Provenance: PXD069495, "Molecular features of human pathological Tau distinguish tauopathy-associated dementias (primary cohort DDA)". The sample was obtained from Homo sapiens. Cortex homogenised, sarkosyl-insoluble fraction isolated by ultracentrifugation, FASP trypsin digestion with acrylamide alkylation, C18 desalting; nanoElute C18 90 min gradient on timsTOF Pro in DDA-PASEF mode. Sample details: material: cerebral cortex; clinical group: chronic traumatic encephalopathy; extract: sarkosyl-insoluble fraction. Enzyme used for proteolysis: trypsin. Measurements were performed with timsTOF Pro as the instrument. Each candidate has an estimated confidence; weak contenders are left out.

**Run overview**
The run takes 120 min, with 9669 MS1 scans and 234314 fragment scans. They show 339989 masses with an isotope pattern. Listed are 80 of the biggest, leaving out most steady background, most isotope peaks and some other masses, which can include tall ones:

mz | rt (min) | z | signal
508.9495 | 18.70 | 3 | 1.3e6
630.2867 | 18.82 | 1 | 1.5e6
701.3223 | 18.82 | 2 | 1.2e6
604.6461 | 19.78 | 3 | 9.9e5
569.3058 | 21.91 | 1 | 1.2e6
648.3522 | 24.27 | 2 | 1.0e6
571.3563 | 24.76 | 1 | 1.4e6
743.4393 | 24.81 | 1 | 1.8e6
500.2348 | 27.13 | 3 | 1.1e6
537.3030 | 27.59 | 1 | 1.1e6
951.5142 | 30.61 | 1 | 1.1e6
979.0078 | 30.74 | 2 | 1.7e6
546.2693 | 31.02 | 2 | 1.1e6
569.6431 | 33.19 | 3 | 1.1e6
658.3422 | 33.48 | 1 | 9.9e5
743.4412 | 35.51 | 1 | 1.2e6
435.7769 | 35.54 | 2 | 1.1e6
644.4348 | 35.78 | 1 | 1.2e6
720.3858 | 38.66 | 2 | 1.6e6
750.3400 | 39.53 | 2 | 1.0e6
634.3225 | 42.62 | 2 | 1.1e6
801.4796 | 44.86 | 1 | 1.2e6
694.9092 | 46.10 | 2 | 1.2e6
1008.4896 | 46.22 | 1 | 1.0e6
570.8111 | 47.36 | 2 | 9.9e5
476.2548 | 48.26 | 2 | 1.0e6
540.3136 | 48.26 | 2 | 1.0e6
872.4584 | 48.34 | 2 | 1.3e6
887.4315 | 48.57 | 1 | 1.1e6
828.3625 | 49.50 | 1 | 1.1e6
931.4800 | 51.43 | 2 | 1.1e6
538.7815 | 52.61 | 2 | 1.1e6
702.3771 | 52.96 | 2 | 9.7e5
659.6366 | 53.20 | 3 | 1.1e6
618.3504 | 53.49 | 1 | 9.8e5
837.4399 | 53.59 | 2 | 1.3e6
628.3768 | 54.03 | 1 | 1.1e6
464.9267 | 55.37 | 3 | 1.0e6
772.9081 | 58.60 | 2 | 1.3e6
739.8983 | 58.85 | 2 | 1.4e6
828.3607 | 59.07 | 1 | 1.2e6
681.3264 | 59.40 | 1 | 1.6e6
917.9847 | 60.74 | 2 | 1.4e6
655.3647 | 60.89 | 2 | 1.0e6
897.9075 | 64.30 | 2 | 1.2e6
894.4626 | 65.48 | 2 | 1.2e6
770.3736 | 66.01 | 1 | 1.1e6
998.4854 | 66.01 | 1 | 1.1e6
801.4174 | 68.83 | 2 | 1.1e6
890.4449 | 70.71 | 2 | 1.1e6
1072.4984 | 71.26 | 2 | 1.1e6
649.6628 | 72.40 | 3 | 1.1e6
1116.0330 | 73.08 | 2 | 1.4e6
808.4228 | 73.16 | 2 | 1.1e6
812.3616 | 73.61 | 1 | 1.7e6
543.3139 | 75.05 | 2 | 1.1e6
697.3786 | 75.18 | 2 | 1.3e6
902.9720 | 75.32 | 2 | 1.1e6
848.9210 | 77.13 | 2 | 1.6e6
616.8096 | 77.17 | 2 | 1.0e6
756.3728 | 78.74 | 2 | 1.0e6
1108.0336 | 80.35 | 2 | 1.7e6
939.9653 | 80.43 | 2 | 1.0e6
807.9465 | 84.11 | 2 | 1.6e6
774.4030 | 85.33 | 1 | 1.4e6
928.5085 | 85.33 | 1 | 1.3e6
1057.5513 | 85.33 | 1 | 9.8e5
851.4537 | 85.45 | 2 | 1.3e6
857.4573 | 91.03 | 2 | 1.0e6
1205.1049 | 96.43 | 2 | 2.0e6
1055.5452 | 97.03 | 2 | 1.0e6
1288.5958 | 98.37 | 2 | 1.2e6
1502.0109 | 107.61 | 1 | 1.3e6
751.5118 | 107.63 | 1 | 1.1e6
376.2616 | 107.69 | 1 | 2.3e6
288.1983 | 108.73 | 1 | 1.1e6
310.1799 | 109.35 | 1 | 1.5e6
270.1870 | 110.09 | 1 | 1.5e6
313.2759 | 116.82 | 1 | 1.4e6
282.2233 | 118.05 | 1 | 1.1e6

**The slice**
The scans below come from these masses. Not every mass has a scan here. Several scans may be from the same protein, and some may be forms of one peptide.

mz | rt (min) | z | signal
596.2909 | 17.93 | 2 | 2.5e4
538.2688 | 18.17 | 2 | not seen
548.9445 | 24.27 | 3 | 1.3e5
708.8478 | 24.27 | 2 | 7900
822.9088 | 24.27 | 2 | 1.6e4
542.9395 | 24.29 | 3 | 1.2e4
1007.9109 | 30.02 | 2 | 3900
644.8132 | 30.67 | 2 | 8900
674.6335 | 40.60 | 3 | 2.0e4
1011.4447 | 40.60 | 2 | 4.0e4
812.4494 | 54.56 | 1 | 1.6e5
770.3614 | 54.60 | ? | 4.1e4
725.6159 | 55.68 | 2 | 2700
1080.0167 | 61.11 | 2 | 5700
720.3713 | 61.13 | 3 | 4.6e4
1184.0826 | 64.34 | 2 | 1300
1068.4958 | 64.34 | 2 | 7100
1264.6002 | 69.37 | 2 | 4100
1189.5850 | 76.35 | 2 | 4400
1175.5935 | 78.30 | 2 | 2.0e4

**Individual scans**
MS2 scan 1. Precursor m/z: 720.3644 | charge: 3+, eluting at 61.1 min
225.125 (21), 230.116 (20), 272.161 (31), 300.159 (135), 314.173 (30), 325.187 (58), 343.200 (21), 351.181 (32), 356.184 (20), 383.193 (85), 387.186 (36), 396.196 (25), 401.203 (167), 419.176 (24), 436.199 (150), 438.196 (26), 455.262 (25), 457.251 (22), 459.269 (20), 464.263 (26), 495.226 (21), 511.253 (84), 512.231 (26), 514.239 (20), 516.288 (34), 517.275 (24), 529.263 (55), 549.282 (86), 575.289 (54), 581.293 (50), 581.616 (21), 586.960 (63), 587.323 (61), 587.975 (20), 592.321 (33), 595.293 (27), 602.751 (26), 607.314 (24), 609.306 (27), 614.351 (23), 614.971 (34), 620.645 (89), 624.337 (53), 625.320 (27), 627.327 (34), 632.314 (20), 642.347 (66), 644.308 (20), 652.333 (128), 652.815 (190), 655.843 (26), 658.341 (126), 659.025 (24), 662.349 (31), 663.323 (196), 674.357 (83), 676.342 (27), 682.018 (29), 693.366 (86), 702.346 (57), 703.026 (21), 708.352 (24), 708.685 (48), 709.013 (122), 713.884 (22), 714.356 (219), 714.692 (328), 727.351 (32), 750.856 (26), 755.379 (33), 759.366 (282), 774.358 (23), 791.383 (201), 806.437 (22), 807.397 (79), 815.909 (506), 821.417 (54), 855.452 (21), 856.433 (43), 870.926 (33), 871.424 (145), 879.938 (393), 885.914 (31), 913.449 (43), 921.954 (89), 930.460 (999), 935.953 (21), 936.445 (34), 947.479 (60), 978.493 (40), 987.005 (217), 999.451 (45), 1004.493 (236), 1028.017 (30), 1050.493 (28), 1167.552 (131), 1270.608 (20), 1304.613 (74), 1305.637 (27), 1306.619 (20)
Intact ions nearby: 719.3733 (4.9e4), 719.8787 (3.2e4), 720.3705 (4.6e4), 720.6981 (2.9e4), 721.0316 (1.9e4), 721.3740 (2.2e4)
Match: DALTQINVHYGGVQNLC[+71.0371]SR [almost certain]
From: Plasma membrane calcium-transporting ATPase 4 (ATP2B4, P23634)
Assigned peaks:
  272.161 a3
  300.159 b3
  325.187 internal LTQ-H2O
  343.200 internal LTQ
  383.193 b4-H2O
  387.186 y6-H2O++
  396.196 y6++
  401.203 b4
  419.176 y3-NH3
  436.199 y3
  455.262 internal QINV
  464.263 internal INVH
  511.253 b5-H2O
  512.231 b5-NH3
  514.239 internal NVHY
  529.263 b5
  549.282 y4
  614.351 a6
  620.645 y16+++
  624.337 b6-H2O
  625.320 b6-NH3
  642.347 b6
  652.815 y11++
  658.341 y17+++
  663.323 y5
  676.342 b13-NH3++
  682.018 y18+++
  702.346 y12++
  714.356 prec-H2O+++
  714.692 prec-NH3+++
  750.856 y13-NH3++
  759.366 y13++
  774.358 y6-NH3
  791.383 y6
  807.397 y14-NH3++
  815.909 y14++
  855.452 b8
  870.926 y15-H2O++
  871.424 y15-NH3++
  879.938 y15++
  921.954 y16-NH3++
  930.460 y16++
  947.479 y8
  978.493 y17-NH3++
  987.005 y17++
  1004.493 y9
  1167.552 y10
  1304.613 y11

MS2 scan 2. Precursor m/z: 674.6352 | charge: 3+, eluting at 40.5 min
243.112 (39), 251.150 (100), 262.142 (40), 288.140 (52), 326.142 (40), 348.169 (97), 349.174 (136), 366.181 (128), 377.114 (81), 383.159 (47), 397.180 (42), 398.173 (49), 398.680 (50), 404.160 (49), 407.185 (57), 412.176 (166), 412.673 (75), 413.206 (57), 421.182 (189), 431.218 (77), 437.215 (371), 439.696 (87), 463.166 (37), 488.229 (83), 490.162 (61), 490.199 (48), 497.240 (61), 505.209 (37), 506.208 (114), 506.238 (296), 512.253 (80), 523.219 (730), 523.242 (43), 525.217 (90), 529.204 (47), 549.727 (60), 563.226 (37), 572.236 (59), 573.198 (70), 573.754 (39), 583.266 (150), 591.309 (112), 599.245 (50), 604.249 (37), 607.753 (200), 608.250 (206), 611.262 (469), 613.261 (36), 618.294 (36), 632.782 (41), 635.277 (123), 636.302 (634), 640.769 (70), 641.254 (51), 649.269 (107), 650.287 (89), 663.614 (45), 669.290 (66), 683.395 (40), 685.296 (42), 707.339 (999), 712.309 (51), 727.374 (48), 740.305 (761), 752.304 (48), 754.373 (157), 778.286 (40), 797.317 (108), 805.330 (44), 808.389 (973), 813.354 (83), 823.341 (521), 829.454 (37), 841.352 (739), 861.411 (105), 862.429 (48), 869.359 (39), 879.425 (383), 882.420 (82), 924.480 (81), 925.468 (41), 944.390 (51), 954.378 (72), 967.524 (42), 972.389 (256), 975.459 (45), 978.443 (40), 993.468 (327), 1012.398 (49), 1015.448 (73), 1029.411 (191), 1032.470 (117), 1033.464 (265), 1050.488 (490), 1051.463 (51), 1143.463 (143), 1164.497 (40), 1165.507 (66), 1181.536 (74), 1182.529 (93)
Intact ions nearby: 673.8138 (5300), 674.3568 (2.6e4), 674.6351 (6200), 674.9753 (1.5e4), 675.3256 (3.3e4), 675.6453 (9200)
Match: HLDAC[+71.0371]ETMGNATAIC[+71.0371]SDK [almost certain]
From: Plasma membrane calcium-transporting ATPase 4 (ATP2B4, P23634) (or a close relative)
Assigned peaks:
  251.150 b2
  262.142 y2
  288.140 internal IC[+71.0371]
  348.169 b3-H2O
  349.174 y3
  366.181 b3
  377.114 internal C[+71.0371]SD
  404.160 internal TMGN
  412.176 b7-H2O++
  421.182 b7++
  431.218 y8-H2O++
  437.215 b4
  488.229 y9-H2O++
  490.162 internal DAC[+71.0371]E
  490.199 internal IC[+71.0371]SD
  497.240 y9++
  505.209 y4-H2O
  506.208 b9-H2O++
  523.219 y4
  563.226 b10-H2O++
  572.236 b10++
  583.266 a5
  599.245 b11-NH3++
  607.753 b11++
  608.250 b11++ isotope
  611.262 b5
  618.294 y5-H2O
  632.782 y12-H2O++
  636.302 y5
  649.269 b12-H2O++
  707.339 y6
  712.309 a6
  740.305 b6
  808.389 y7
  813.354 a7
  823.341 b7-H2O
  841.352 b7
  861.411 y8-H2O
  879.425 y8
  954.378 b8-H2O
  972.389 b8
  975.459 y9-H2O
  993.468 y9
  1029.411 b9
  1032.470 y10-H2O
  1033.464 y10-NH3
  1050.488 y10
  1143.463 b10
  1164.497 y11-NH3
  1181.536 y11
  1182.529 y11 isotope

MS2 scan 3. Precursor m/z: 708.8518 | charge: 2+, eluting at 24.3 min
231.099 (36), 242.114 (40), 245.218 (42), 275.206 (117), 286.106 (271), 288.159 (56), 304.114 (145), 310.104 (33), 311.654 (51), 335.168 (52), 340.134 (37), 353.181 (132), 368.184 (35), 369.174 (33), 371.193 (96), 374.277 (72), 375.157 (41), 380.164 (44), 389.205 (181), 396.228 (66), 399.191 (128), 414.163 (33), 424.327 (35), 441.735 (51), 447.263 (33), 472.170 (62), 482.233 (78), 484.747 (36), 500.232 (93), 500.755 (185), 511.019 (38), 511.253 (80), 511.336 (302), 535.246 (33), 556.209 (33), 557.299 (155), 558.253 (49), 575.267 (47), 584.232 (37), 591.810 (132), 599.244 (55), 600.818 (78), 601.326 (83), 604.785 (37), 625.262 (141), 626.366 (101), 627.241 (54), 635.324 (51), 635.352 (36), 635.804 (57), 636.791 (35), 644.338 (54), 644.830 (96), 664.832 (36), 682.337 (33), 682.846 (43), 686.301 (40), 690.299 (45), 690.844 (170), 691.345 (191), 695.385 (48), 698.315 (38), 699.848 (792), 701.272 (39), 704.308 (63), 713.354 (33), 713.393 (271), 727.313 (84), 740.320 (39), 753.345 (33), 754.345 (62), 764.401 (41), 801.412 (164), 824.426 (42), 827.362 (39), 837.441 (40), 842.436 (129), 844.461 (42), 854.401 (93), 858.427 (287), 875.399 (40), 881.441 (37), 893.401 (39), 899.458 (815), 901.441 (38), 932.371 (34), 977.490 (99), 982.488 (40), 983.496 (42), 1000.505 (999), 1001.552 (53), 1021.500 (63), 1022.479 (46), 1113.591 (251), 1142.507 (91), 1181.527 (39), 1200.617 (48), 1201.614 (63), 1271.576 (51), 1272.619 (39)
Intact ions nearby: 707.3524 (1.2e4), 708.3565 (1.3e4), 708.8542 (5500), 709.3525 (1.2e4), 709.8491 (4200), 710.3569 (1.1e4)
Match: ESSLTGESDHVKK [almost certain]
From: Plasma membrane calcium-transporting ATPase 4 (ATP2B4, P23634) (or a close relative)
Assigned peaks:
  275.206 y2
  286.106 b3-H2O
  304.114 b3
  374.277 y3
  389.205 internal SSLT
  399.191 b4-H2O
  500.232 b5-H2O
  500.755 y9++
  511.336 y4
  557.299 y10++
  575.267 b6
  591.810 y11-H2O++
  600.818 y11++
  601.326 y11++ isotope
  626.366 y5
  635.324 y12-H2O++
  635.804 b12++
  644.338 y12++
  686.301 b7-H2O
  695.385 y6-H2O
  699.848 prec-H2O++
  704.308 b7
  713.393 y6
  824.426 y7-H2O
  842.436 y7
  881.441 y8-H2O
  899.458 y8
  982.488 y9-H2O
  983.496 y9-H2O isotope
  1000.505 y9
  1113.591 y10
  1142.507 b11
  1200.617 y11
  1201.614 y11 isotope

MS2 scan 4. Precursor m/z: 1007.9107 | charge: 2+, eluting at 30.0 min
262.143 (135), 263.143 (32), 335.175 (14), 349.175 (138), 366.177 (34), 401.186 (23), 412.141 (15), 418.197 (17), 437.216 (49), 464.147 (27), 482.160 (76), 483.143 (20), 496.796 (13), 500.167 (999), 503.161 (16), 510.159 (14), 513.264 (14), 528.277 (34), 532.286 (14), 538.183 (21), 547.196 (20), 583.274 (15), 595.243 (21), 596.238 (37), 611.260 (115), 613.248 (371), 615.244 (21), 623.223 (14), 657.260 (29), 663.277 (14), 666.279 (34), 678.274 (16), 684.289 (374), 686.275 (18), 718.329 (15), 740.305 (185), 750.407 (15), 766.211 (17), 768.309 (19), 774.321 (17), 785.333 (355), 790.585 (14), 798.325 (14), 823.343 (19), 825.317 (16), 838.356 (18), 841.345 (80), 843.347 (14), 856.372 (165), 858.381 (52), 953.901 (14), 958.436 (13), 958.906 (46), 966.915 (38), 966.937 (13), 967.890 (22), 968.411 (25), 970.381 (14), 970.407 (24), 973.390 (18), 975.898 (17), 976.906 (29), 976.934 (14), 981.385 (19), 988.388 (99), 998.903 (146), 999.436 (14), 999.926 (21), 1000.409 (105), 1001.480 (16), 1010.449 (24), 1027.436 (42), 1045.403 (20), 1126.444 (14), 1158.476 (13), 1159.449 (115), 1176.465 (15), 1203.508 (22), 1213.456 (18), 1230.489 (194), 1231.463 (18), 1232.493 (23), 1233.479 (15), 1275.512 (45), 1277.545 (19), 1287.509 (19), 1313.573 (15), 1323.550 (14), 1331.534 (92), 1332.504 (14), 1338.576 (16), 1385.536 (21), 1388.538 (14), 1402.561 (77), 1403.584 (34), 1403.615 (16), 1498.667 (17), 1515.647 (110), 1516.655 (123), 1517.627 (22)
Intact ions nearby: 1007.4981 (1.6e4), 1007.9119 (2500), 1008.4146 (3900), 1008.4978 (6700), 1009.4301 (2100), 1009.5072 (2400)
Compared with scan 2, the neutral mass is about 7.08 Da lighter. Recurring here: that scan's b3, b4, b5, b6, b7, y2 and y3.
Match: HLDAC[+71.0371]ETM[+15.9949]GNATAIC[+47.9847]SDK [highly likely]
From: Plasma membrane calcium-transporting ATPase 4 (ATP2B4, P23634) (or a close relative)
Assigned peaks:
  262.143 y2
  349.175 y3
  366.177 b3
  437.216 b4
  482.160 y4-H2O
  483.143 y4-NH3
  500.167 y4
  595.243 y5-H2O
  611.260 b5
  613.248 y5
  657.260 b12-H2O++
  666.279 b12++
  684.289 y6
  740.305 b6
  768.309 y7-NH3
  785.333 y7
  823.343 b7-H2O
  825.317 y15++
  838.356 y8-H2O
  841.345 b7
  856.372 y8
  970.381 b8-H2O
  970.407 y9
  988.388 b8
  998.903 prec-H2O++
  1027.436 y10
  1045.403 b9
  1159.449 b10
  1213.456 b11-NH3
  1230.489 b11
  1275.512 y12
  1331.534 b12
  1338.576 b13-CH4SO
  1385.536 b13-NH3
  1402.561 b13
  1515.647 b14
  1516.655 b14 isotope

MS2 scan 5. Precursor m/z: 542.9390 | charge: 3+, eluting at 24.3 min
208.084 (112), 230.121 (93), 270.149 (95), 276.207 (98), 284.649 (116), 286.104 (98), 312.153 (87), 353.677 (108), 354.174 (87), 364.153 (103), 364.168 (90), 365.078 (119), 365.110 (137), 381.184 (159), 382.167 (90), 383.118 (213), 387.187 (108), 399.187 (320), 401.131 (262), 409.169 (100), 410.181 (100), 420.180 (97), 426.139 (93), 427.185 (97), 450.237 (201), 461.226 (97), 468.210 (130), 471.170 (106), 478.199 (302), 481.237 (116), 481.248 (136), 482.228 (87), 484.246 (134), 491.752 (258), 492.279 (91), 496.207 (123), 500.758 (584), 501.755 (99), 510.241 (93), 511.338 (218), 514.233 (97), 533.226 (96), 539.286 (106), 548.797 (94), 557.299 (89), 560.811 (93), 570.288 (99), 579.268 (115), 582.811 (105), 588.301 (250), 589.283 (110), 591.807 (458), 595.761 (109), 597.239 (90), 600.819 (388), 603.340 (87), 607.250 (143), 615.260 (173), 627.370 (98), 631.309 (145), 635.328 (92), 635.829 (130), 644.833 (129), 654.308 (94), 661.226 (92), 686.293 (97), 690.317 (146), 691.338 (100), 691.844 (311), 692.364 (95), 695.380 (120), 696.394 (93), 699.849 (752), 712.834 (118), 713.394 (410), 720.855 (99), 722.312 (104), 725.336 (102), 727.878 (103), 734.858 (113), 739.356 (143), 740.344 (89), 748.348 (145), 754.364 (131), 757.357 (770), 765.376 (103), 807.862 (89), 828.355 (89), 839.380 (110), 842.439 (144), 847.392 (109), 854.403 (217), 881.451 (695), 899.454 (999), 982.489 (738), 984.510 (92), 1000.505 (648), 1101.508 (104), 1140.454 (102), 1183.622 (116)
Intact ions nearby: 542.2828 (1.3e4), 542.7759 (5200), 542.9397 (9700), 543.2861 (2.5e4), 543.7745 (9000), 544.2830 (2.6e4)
Compared with scan 3, the neutral mass is about 210.11 Da heavier. The two peak together, so the shorter may have broken off the longer in the ion source. Recurring here: that scan's y4, y6, y7, y8, y9, y9++, y10++ and y11++.
Match: IDES[-18.0106]SLTGESDHVKK [more likely than not]; IDESS[-18.0106]LTGESDHVKK [less likely]
From: Plasma membrane calcium-transporting ATPase 4 (ATP2B4, P23634) (or a close relative)
Assigned peaks under the best match:
  286.104 internal ES[-18.0106]S
  399.187 a4
  401.131 internal DES[-18.0106]S
  409.169 b4-H2O
  427.185 b4
  450.237 y8++
  491.752 y9-H2O++
  496.207 b5-H2O
  500.758 y9++
  511.338 y4
  557.299 y10++
  591.807 y11-H2O++
  600.819 y11++
  635.328 y12++
  635.829 y12++ isotope
  691.338 y13-NH3++
  695.380 y6-H2O
  699.849 y13++
  713.394 y6
  748.348 y14-H2O++
  757.357 y14++
  842.439 y7
  881.451 y8-H2O
  899.454 y8
  982.489 y9-H2O
  1000.505 y9

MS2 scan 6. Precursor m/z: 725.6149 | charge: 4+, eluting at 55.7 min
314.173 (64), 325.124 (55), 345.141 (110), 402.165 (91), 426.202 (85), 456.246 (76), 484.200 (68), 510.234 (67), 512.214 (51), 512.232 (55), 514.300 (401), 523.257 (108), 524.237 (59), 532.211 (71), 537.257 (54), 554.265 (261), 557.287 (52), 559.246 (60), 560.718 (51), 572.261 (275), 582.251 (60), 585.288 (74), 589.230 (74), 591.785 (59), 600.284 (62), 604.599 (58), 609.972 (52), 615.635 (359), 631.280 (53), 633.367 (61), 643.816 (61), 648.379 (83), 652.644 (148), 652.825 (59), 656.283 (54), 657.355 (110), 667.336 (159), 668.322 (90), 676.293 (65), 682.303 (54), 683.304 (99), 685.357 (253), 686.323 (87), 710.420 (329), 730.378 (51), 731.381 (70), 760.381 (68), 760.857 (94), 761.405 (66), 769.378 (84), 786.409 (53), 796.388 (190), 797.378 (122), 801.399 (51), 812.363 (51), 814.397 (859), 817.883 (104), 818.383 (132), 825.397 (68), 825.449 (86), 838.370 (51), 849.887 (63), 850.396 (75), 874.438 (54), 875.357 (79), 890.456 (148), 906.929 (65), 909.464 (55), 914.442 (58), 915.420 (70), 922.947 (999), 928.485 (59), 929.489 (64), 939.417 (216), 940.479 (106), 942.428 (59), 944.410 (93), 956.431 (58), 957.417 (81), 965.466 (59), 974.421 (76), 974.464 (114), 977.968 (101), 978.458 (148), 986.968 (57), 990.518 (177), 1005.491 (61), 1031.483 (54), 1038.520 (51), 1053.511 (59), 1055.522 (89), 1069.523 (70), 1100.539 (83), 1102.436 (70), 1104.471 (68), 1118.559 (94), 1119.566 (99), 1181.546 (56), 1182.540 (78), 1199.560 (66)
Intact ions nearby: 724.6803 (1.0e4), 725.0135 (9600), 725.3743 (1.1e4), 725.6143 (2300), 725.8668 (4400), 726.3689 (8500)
Match: TQDGVALEIQPLNSQ[+0.9840]EGIDNEEKDKK [more likely than not]; TQDGVALEIQPLN[+0.9840]SQEGIDNEEKDKK [less likely]
From: Plasma membrane calcium-transporting ATPase 4 (ATP2B4, P23634)
Assigned peaks under the best match:
  314.173 internal ALE
  345.141 b3
  402.165 b4
  484.200 b5-NH3
  554.265 b6-H2O
  572.261 b6
  615.635 y16+++
  643.816 y11-H2O++
  652.825 y11++
  657.355 a7
  667.336 b7-H2O
  668.322 b7-NH3
  685.357 b7
  760.857 y13++
  796.388 b8-H2O
  797.378 b8-NH3
  814.397 b8
  817.883 y14++
  818.383 y14++ isotope
  874.438 y15++
  890.456 y7
  909.464 b9-H2O
  914.442 y16-NH3++
  922.947 y16++
  977.968 y17-H2O++
  978.458 y17-NH3++
  986.968 y17++
  1005.491 y8
  1038.520 b10-NH3
  1055.522 b10
  1100.539 y9-H2O
  1118.559 y9
  1119.566 y9 isotope

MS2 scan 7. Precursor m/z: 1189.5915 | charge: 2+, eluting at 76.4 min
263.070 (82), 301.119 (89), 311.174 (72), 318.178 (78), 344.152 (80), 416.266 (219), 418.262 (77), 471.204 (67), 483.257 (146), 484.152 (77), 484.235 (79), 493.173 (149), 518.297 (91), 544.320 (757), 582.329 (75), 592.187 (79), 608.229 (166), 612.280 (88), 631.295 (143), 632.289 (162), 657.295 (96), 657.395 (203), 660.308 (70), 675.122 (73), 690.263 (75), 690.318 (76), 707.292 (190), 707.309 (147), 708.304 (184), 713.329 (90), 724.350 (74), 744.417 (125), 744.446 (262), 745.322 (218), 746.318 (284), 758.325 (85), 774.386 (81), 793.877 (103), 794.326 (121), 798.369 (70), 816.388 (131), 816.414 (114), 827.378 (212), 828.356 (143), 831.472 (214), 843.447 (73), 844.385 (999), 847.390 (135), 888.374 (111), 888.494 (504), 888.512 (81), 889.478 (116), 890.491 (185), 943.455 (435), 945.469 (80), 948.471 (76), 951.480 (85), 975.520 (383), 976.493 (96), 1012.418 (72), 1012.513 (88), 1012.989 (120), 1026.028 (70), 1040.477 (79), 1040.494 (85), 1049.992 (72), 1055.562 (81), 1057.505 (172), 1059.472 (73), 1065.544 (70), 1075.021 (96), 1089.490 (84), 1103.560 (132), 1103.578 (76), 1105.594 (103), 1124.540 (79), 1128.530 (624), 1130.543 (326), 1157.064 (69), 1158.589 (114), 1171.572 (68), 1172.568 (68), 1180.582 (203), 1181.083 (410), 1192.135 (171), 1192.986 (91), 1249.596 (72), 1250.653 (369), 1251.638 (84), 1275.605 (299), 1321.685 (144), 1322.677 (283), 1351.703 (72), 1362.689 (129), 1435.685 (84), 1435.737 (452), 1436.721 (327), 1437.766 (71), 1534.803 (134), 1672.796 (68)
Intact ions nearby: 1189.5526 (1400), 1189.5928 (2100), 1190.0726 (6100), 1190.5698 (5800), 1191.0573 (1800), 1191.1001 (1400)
Match: [+27.9949]-IQTQMDVVNAFQSGSSIQGALR [more likely than not]
From: a variant or close relative of Plasma membrane calcium-transporting ATPase 4 (ATP2B4, P23634), if the peptide is right
Assigned peaks:
  416.266 y4
  544.320 y5
  612.280 b5-H2O
  657.395 y6
  744.446 y7
  745.322 b6
  816.388 a7
  831.472 y8
  844.385 b7
  888.494 y9
  943.455 b8
  975.520 y10
  1040.477 b9-NH3
  1057.505 b9
  1103.578 y11
  1128.530 b10
  1180.582 prec-H2O++
  1181.083 prec-NH3++
  1250.653 y12
  1275.605 b11
  1321.685 y13
  1435.737 y14
  1534.803 y15

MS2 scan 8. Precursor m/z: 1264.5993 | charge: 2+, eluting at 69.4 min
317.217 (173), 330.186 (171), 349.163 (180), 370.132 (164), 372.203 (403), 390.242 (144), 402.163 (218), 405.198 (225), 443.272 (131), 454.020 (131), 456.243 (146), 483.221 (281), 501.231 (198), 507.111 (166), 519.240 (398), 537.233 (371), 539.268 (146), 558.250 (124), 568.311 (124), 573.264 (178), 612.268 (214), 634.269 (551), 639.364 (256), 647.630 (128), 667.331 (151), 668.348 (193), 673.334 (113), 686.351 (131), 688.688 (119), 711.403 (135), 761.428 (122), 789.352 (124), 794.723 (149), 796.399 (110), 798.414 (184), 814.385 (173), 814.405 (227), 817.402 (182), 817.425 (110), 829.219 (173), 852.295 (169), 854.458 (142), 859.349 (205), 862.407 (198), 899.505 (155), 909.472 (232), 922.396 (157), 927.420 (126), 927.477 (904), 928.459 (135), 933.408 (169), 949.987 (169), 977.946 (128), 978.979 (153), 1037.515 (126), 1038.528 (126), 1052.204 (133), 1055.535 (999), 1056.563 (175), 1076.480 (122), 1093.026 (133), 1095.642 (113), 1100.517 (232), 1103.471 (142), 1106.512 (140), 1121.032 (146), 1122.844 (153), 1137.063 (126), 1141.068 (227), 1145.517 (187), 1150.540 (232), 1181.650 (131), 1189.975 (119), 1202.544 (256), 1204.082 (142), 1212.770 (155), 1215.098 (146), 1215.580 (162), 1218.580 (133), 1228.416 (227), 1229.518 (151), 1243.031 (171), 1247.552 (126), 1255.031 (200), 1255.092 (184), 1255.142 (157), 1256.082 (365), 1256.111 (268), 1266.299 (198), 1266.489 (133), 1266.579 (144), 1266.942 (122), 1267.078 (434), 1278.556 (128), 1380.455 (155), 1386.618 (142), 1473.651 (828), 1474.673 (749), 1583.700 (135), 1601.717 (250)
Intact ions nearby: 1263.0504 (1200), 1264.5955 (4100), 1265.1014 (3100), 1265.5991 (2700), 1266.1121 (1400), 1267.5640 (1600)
Match: TQDGVALEIQPLN[+0.9840]SQEGIDNEEK [about even]; TQDGVALEIQPLNSQ[+0.9840]EGIDNEEK [less likely]
From: Plasma membrane calcium-transporting ATPase 4 (ATP2B4, P23634), if the peptide is right
Assigned peaks under the best match:
  402.163 b4
  405.198 y3
  483.221 b5-H2O
  501.231 b5
  519.240 y4
  634.269 y5
  667.331 b7-H2O
  814.385 b8
  909.472 b9-H2O
  927.477 b9
  933.408 y8
  978.979 y17++
  1037.515 b10-H2O
  1055.535 b10
  1256.082 prec-NH3++
  1473.651 y13
  1583.700 y14-H2O
  1601.717 y14

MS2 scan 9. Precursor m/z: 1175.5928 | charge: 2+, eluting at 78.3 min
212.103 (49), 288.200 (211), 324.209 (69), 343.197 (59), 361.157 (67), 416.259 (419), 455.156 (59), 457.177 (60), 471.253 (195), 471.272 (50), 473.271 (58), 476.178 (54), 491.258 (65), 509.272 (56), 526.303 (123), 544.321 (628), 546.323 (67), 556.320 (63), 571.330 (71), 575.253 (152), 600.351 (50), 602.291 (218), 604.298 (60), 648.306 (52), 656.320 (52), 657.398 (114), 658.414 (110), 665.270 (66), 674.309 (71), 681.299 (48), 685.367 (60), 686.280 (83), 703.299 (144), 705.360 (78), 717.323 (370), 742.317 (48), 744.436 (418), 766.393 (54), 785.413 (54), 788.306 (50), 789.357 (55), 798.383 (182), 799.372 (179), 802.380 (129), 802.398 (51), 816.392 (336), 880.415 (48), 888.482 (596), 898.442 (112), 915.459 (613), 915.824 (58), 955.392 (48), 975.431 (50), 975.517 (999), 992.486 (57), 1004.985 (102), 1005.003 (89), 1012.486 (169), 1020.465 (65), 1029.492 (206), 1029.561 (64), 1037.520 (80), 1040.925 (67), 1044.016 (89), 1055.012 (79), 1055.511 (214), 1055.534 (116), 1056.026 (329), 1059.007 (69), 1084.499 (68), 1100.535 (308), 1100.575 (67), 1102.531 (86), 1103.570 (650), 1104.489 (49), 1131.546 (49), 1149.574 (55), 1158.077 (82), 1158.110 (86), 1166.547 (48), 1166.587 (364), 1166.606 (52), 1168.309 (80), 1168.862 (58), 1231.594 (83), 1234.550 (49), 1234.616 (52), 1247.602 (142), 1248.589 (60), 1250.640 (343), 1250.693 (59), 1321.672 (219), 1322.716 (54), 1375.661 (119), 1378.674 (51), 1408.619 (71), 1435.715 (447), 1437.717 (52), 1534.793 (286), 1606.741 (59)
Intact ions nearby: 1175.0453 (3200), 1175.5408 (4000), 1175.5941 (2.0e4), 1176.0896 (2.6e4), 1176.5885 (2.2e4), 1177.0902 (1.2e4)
Match: IQTQMDVVNAFQSGSSIQGALR [almost certain]
From: a variant or close relative of Plasma membrane calcium-transporting ATPase 4 (ATP2B4, P23634)
Assigned peaks:
  288.200 y2
  343.197 b3
  416.259 y4
  471.253 b4
  476.178 internal TQMD
  544.321 y5
  602.291 b5
  657.398 y6
  717.323 b6
  744.436 y7
  798.383 b7-H2O
  799.372 b7-NH3
  816.392 b7
  888.482 y9
  898.442 b8-NH3
  915.459 b8
  975.517 y10
  1012.486 b9-NH3
  1029.492 b9
  1055.012 y20++
  1100.535 b10
  1103.570 y11
  1166.587 prec-H2O++
  1247.602 b11
  1250.640 y12
  1321.672 y13
  1375.661 b12
  1435.715 y14
  1534.793 y15
  1606.741 b15

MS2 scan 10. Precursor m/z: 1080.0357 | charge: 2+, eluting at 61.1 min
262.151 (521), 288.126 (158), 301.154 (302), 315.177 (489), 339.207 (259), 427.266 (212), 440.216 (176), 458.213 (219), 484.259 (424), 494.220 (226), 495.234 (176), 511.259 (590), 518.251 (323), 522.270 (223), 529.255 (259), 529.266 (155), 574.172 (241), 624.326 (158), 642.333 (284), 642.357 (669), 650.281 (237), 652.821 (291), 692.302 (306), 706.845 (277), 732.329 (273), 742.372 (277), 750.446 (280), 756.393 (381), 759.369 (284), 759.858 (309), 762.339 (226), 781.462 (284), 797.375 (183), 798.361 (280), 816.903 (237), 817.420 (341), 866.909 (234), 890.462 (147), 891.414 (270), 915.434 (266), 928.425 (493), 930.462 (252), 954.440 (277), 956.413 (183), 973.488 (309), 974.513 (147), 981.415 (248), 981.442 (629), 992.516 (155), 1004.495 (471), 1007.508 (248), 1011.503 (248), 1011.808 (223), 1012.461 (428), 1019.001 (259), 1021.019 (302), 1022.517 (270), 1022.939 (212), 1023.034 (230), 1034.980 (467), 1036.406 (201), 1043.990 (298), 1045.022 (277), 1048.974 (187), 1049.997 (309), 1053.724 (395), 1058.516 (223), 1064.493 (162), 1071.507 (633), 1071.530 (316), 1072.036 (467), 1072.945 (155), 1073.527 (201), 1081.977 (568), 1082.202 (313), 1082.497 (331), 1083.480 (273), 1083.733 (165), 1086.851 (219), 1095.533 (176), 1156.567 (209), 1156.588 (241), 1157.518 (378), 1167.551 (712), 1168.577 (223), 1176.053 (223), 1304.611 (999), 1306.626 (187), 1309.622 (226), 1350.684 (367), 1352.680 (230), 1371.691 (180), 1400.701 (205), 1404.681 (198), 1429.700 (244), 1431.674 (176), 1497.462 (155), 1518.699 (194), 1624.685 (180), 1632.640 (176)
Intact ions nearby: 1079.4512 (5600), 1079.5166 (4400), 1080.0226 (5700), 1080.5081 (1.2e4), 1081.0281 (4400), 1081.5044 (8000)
Same neutral mass as scan 1, at another charge and at about the same time. Recurring here: that scan's b5, b6, y9, y10, y11, y11++, y13++ and y16++.
Match: DALTQINVHYGGVQNLC[+71.0371]SR [almost certain]
From: Plasma membrane calcium-transporting ATPase 4 (ATP2B4, P23634)
Assigned peaks:
  262.151 y2
  511.259 b5-H2O
  529.266 b5
  624.326 b6-H2O
  642.357 b6
  652.821 y11++
  756.393 b7
  759.369 y13++
  797.375 b15-NH3++
  890.462 y7
  930.462 y16++
  974.513 b9-H2O
  992.516 b9
  1004.495 y9
  1022.517 y18++
  1071.530 prec-NH3++
  1072.036 prec-NH3++ isotope
  1167.551 y10
  1304.611 y11
  1350.684 b13-H2O

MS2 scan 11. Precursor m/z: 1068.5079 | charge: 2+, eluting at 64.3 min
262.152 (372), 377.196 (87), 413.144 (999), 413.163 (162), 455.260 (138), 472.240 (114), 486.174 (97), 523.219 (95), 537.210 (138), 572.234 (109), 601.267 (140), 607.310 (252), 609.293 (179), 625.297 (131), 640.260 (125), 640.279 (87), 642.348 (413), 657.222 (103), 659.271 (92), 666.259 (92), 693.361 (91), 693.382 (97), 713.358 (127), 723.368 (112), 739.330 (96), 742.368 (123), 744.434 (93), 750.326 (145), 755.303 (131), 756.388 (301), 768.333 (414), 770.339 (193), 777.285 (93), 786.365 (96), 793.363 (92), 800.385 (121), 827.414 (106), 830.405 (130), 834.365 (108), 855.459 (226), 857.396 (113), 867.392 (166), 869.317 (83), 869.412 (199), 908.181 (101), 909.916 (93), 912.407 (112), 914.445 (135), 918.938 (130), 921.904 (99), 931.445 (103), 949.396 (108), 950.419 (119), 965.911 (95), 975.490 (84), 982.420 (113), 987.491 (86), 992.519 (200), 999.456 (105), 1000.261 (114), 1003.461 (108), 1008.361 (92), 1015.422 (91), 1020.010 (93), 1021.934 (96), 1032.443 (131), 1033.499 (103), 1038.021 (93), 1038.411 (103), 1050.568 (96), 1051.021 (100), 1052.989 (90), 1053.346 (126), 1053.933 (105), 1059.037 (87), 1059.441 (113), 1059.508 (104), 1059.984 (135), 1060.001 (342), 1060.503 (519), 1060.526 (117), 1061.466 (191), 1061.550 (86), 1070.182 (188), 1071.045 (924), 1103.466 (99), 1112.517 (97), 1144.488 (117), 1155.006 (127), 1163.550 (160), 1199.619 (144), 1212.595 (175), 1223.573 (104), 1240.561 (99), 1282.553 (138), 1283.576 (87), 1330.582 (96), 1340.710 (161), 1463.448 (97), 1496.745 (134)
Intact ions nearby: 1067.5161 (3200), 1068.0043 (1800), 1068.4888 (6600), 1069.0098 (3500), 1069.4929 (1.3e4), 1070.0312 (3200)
Against scan 10, this peptide measures about 23.06 Da lighter. Recurring here: scan 10's b6, b7, b9 and y2. Moved by the same mass, divided by the ion's charge: that scan's y7 to 867.392, y10 to 1144.488, y16++ to 918.938.
Match: DALTQINVHYGGVQNLC[+47.9847]SR [highly likely]
From: Plasma membrane calcium-transporting ATPase 4 (ATP2B4, P23634)
Assigned peaks:
  262.152 y2
  413.144 y3
  455.260 internal QINV
  640.279 y5
  642.348 b6
  739.330 y13-NH3++
  750.326 y6-H2O
  756.388 b7
  768.333 y6
  855.459 b8
  867.392 y7
  909.916 y16-H2O++
  918.938 y16++
  975.490 y17++
  992.519 b9
  1059.508 prec-H2O++
  1060.001 prec-NH3++
  1060.503 prec-NH3++ isotope
  1144.488 y10
  1212.595 b11
  1496.745 b14

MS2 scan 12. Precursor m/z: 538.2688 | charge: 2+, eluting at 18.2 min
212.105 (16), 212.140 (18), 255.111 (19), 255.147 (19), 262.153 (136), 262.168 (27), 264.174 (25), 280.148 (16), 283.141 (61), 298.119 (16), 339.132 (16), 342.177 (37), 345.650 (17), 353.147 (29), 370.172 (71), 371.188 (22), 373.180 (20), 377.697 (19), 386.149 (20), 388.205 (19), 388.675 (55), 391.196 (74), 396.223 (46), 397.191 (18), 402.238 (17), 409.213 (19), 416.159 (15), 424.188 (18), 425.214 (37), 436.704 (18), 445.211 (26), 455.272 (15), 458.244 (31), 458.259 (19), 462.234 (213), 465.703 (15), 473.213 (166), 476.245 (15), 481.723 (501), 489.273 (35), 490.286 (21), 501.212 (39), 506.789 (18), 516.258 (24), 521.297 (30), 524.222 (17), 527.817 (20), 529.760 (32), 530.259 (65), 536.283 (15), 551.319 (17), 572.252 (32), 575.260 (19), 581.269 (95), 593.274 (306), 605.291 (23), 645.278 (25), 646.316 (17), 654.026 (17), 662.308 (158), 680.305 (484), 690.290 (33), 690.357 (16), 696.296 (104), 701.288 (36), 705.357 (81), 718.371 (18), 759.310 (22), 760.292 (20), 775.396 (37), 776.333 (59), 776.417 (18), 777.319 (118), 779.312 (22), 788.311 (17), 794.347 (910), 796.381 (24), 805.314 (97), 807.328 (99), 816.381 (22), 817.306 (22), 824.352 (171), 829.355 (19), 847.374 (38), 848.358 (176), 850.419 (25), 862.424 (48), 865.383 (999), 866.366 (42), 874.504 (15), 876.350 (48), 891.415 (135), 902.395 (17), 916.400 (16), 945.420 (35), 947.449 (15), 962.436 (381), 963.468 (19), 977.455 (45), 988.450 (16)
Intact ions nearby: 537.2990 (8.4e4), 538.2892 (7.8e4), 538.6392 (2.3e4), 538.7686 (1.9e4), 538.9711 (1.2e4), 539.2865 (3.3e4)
Match: LPANSMAESR [almost certain]
From: Plasma membrane calcium-transporting ATPase 4 (ATP2B4, P23634)
Assigned peaks:
  262.153 y2
  264.174 b3-H2O
  283.141 internal PAN
  370.172 internal PANS
  373.180 y3-H2O
  388.675 y7-H2O++
  391.196 y3
  396.223 b4
  424.188 y8-H2O++
  445.211 y4-NH3
  462.234 y4
  473.213 y9-NH3++
  481.723 y9++
  501.212 internal PANSM
  529.760 prec-NH3++
  572.252 internal PANSMA
  575.260 y5-H2O
  593.274 y5
  680.305 y6
  776.333 y7-H2O
  777.319 y7-NH3
  794.347 y7
  796.381 b8-H2O
  847.374 y8-H2O
  848.358 y8-NH3
  865.383 y8
  945.420 y9-NH3
  962.436 y9

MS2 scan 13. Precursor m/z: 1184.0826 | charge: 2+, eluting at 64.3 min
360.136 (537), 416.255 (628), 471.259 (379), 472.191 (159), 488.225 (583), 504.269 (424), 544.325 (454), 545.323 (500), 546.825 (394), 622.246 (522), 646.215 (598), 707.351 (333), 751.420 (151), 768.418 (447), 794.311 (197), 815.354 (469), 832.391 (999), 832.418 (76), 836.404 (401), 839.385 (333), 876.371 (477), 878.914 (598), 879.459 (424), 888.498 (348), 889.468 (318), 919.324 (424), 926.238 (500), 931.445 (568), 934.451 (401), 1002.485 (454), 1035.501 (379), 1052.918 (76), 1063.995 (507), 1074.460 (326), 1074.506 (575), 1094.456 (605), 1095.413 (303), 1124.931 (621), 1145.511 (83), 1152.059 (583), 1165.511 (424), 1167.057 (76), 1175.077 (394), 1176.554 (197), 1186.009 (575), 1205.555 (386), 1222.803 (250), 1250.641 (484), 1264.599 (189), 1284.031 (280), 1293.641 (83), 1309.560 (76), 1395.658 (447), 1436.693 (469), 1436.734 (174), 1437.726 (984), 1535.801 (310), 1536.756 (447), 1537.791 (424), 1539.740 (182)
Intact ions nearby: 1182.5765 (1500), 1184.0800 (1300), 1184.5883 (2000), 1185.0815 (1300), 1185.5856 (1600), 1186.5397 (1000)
Compared with scan 9, this peptide measures about 16.98 Da heavier. Shared peaks include scan 9's b4, y4, y5, y9 and y12. Moved by the same mass: that scan's b11 to 1264.599.
Match: IQTQM[+15.9949]DVVN[+0.9840]AFQSGSSIQGALR [more likely than not]
From: a variant or close relative of Plasma membrane calcium-transporting ATPase 4 (ATP2B4, P23634), if the peptide is right
Assigned peaks:
  416.255 y4
  471.259 b4
  544.325 y5
  815.354 b7-NH3
  832.391 b7
  888.498 y9
  931.445 b8
  1175.077 prec-H2O++
  1250.641 y12
  1264.599 b11
  1436.693 y14
  1535.801 y15

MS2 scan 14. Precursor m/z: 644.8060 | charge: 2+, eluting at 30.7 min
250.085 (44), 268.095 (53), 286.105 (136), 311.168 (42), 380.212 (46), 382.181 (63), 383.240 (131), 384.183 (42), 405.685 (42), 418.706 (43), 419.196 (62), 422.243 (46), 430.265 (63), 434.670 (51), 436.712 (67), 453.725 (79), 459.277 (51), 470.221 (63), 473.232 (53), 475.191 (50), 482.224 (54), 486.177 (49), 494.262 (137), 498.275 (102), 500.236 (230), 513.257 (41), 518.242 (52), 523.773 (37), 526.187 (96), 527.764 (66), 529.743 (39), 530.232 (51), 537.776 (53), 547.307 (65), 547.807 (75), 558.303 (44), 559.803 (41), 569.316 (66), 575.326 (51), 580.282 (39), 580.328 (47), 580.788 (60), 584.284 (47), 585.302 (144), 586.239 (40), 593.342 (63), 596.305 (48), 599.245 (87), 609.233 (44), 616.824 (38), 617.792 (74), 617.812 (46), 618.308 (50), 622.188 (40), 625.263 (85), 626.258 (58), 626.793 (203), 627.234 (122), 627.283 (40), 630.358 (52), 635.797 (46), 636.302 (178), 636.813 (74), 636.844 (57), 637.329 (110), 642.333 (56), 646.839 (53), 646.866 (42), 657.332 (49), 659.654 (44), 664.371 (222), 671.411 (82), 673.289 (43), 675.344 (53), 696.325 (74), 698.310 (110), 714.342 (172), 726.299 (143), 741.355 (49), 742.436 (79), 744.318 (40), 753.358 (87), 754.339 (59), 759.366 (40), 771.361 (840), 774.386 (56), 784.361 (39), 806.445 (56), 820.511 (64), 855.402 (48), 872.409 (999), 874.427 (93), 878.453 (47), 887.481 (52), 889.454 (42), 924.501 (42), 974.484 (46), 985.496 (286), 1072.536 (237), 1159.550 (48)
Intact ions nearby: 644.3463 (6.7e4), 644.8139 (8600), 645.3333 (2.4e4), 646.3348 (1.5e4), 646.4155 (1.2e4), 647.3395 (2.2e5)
Against scan 3, this peptide measures about 128.09 Da lighter. Moved by the same mass: scan 3's y4 to 383.240 (y3 here), y5 to 498.275 (y4 here), y6 to 585.302 (y5 here), y7 to 714.342 (y6 here), y8 to 771.361 (y7 here).
Match: ESSLTGESDHVK [almost certain]
From: Plasma membrane calcium-transporting ATPase 4 (ATP2B4, P23634) (or a close relative)
Assigned peaks:
  286.105 b3-H2O
  383.240 y3
  436.712 y8++
  498.275 y4
  500.236 b5-H2O
  518.242 b5
  527.764 y10-H2O++
  580.282 y11++
  585.302 y5
  635.797 prec-H2O++
  636.302 prec-NH3++
  696.325 y6-H2O
  714.342 y6
  753.358 y7-H2O
  754.339 y7-NH3
  771.361 y7
  872.409 y8
  985.496 y9
  1072.536 y10
  1159.550 y11

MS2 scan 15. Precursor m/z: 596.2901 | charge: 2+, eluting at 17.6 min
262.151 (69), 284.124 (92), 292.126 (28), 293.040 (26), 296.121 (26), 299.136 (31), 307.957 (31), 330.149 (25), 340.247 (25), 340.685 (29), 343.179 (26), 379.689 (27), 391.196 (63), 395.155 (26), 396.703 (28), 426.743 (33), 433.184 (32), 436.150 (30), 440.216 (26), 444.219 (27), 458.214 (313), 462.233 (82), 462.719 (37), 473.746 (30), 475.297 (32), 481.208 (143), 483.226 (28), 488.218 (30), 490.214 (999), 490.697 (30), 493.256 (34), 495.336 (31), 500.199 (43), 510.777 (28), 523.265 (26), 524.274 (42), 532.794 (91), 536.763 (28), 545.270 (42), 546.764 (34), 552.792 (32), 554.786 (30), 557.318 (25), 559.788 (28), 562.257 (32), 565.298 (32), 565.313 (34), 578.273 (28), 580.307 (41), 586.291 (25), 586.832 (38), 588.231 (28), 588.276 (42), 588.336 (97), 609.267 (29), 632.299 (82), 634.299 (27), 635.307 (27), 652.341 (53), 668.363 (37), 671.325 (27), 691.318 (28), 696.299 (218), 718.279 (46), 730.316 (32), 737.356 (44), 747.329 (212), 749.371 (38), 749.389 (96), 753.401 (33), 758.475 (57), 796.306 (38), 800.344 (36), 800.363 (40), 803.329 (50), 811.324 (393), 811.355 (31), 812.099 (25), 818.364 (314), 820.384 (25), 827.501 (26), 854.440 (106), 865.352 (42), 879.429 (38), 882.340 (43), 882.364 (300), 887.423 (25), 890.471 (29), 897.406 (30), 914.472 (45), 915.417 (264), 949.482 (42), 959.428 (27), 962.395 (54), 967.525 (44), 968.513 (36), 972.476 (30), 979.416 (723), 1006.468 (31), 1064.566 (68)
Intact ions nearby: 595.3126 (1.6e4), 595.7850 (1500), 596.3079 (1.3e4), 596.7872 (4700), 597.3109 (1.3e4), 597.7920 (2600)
Against scan 12, the neutral mass is about 116.04 Da heavier. Shared peaks include scan 12's y2, y3 and y4.
Match: VLPAN[+0.9840]SM[+15.9949]AESR [almost certain]
From: Plasma membrane calcium-transporting ATPase 4 (ATP2B4, P23634)
Assigned peaks:
  262.151 y2
  284.124 internal PAN[+0.9840]
  391.196 y3
  444.219 y4-H2O
  458.214 y9-CH4SO++
  462.233 y4
  481.208 y9-H2O++
  490.214 y9++
  545.270 y5-CH4SO
  565.298 b6-H2O
  609.267 y5
  632.299 y6-CH4SO
  696.299 y6
  747.329 y7-CH4SO
  811.324 y7
  818.364 y8-CH4SO
  882.364 y8
  915.417 y9-CH4SO
  962.395 y9-NH3
  979.416 y9

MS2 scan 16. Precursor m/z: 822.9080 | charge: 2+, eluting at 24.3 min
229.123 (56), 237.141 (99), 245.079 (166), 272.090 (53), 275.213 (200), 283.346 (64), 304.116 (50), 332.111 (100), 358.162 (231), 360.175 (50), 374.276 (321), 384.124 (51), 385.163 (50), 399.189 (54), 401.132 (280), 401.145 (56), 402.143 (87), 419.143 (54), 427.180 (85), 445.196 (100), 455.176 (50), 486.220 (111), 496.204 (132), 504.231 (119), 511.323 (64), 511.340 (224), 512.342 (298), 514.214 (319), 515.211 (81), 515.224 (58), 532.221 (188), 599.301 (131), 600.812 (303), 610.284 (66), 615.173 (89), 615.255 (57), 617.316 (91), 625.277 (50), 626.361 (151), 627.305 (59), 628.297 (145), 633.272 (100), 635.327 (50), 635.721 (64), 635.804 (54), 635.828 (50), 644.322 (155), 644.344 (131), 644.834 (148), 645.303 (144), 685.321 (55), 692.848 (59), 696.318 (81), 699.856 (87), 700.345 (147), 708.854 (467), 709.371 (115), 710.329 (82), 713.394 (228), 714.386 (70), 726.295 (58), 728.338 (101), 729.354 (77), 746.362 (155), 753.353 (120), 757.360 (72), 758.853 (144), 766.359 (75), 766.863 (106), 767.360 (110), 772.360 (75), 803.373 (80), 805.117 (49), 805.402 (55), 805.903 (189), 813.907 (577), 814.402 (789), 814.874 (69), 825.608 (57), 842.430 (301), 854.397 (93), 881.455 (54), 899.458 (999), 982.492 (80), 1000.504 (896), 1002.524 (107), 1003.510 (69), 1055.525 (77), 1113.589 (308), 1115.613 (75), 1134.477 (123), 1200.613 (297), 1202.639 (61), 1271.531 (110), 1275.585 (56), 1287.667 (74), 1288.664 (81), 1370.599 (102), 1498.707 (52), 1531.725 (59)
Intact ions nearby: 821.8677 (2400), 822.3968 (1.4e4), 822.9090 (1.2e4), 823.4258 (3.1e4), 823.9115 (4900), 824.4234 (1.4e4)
Relative to scan 3, this peptide measures about 228.11 Da heavier. The two peak together, so the shorter may have broken off the longer in the ion source. The peaks in common include scan 3's y5, y6, y7, y8, y9, y10, y11 and y11++. Shifted by that mass: that scan's b3 to 532.221 (b5 here), b6 to 803.373 (b8 here), b11 to 1370.599 (b13 here).
Match: IDESSLTGESDHVKK [almost certain]
From: Plasma membrane calcium-transporting ATPase 4 (ATP2B4, P23634) (or a close relative)
Assigned peaks:
  229.123 b2
  275.213 y2
  304.116 internal ESS
  332.111 internal DES
  358.162 b3
  374.276 y3
  419.143 internal DESS
  427.180 b4-H2O
  445.196 b4
  504.231 a5
  511.340 y4
  514.214 b5-H2O
  532.221 b5
  600.812 y11++
  617.316 a6
  626.361 y5
  627.305 b6-H2O
  635.327 y12-H2O++
  635.828 y12-NH3++
  644.322 y12++
  645.303 b6
  699.856 y13-H2O++
  700.345 y13-NH3++
  708.854 y13++
  713.394 y6
  728.338 b7-H2O
  746.362 b7
  757.360 y14-H2O++
  766.359 y14++
  766.863 y14++ isotope
  767.360 y14++ 2nd isotope
  803.373 b8
  813.907 prec-H2O++
  814.402 prec-NH3++
  842.430 y7
  881.455 y8-H2O
  899.458 y8
  982.492 y9-H2O
  1000.504 y9
  1113.589 y10
  1134.477 b11
  1200.613 y11
  1271.531 b12
  1287.667 y12
  1288.664 y12 isotope
  1370.599 b13
  1498.707 b14
  1531.725 y14

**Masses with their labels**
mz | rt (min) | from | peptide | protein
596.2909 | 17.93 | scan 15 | VLPAN[+0.9840]SM[+15.9949]AESR | ATP2B4
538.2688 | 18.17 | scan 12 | LPANSMAESR | ATP2B4
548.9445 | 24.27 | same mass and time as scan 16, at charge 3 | IDESSLTGESDHVKK | ATP2B4 (or a close relative)
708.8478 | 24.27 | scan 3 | ESSLTGESDHVKK | ATP2B4 (or a close relative)
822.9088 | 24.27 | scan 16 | IDESSLTGESDHVKK | ATP2B4 (or a close relative)
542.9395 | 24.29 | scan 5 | IDES[-18.0106]SLTGESDHVKK (site uncertain) | ATP2B4 (or a close relative)
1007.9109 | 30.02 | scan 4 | HLDAC[+71.0371]ETM[+15.9949]GNATAIC[+47.9847]SDK | ATP2B4 (or a close relative)
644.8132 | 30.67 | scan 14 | ESSLTGESDHVK | ATP2B4 (or a close relative)
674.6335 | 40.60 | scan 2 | HLDAC[+71.0371]ETMGNATAIC[+71.0371]SDK | ATP2B4 (or a close relative)
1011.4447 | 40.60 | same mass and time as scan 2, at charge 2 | HLDAC[+71.0371]ETMGNATAIC[+71.0371]SDK | ATP2B4 (or a close relative)
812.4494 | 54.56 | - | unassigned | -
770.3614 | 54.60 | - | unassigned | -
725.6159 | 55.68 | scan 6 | TQDGVALEIQPLNSQ[+0.9840]EGIDNEEKDKK (site uncertain) | ATP2B4
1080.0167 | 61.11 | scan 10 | DALTQINVHYGGVQNLC[+71.0371]SR | ATP2B4
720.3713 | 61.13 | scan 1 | DALTQINVHYGGVQNLC[+71.0371]SR | ATP2B4
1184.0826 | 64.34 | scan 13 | IQTQM[+15.9949]DVVN[+0.9840]AFQSGSSIQGALR (uncertain) | a variant or close relative of ATP2B4, if the peptide is right
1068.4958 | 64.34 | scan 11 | DALTQINVHYGGVQNLC[+47.9847]SR | ATP2B4
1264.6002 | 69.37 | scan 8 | TQDGVALEIQPLN[+0.9840]SQEGIDNEEK (uncertain) | ATP2B4, if the peptide is right
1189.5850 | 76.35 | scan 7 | [+27.9949]-IQTQMDVVNAFQSGSSIQGALR (uncertain) | a variant or close relative of ATP2B4, if the peptide is right
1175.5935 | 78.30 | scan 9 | IQTQMDVVNAFQSGSSIQGALR | a variant or close relative of ATP2B4

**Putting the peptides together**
- Scans 1, 2, 3, 4, 5, 6, 9, 10, 11, 12, 14, 15 and 16: 9 peptides of Plasma membrane calcium-transporting ATPase 4 (ATP2B4, P23634) or of its close relatives. Scans 7, 8 and 13 may belong here too.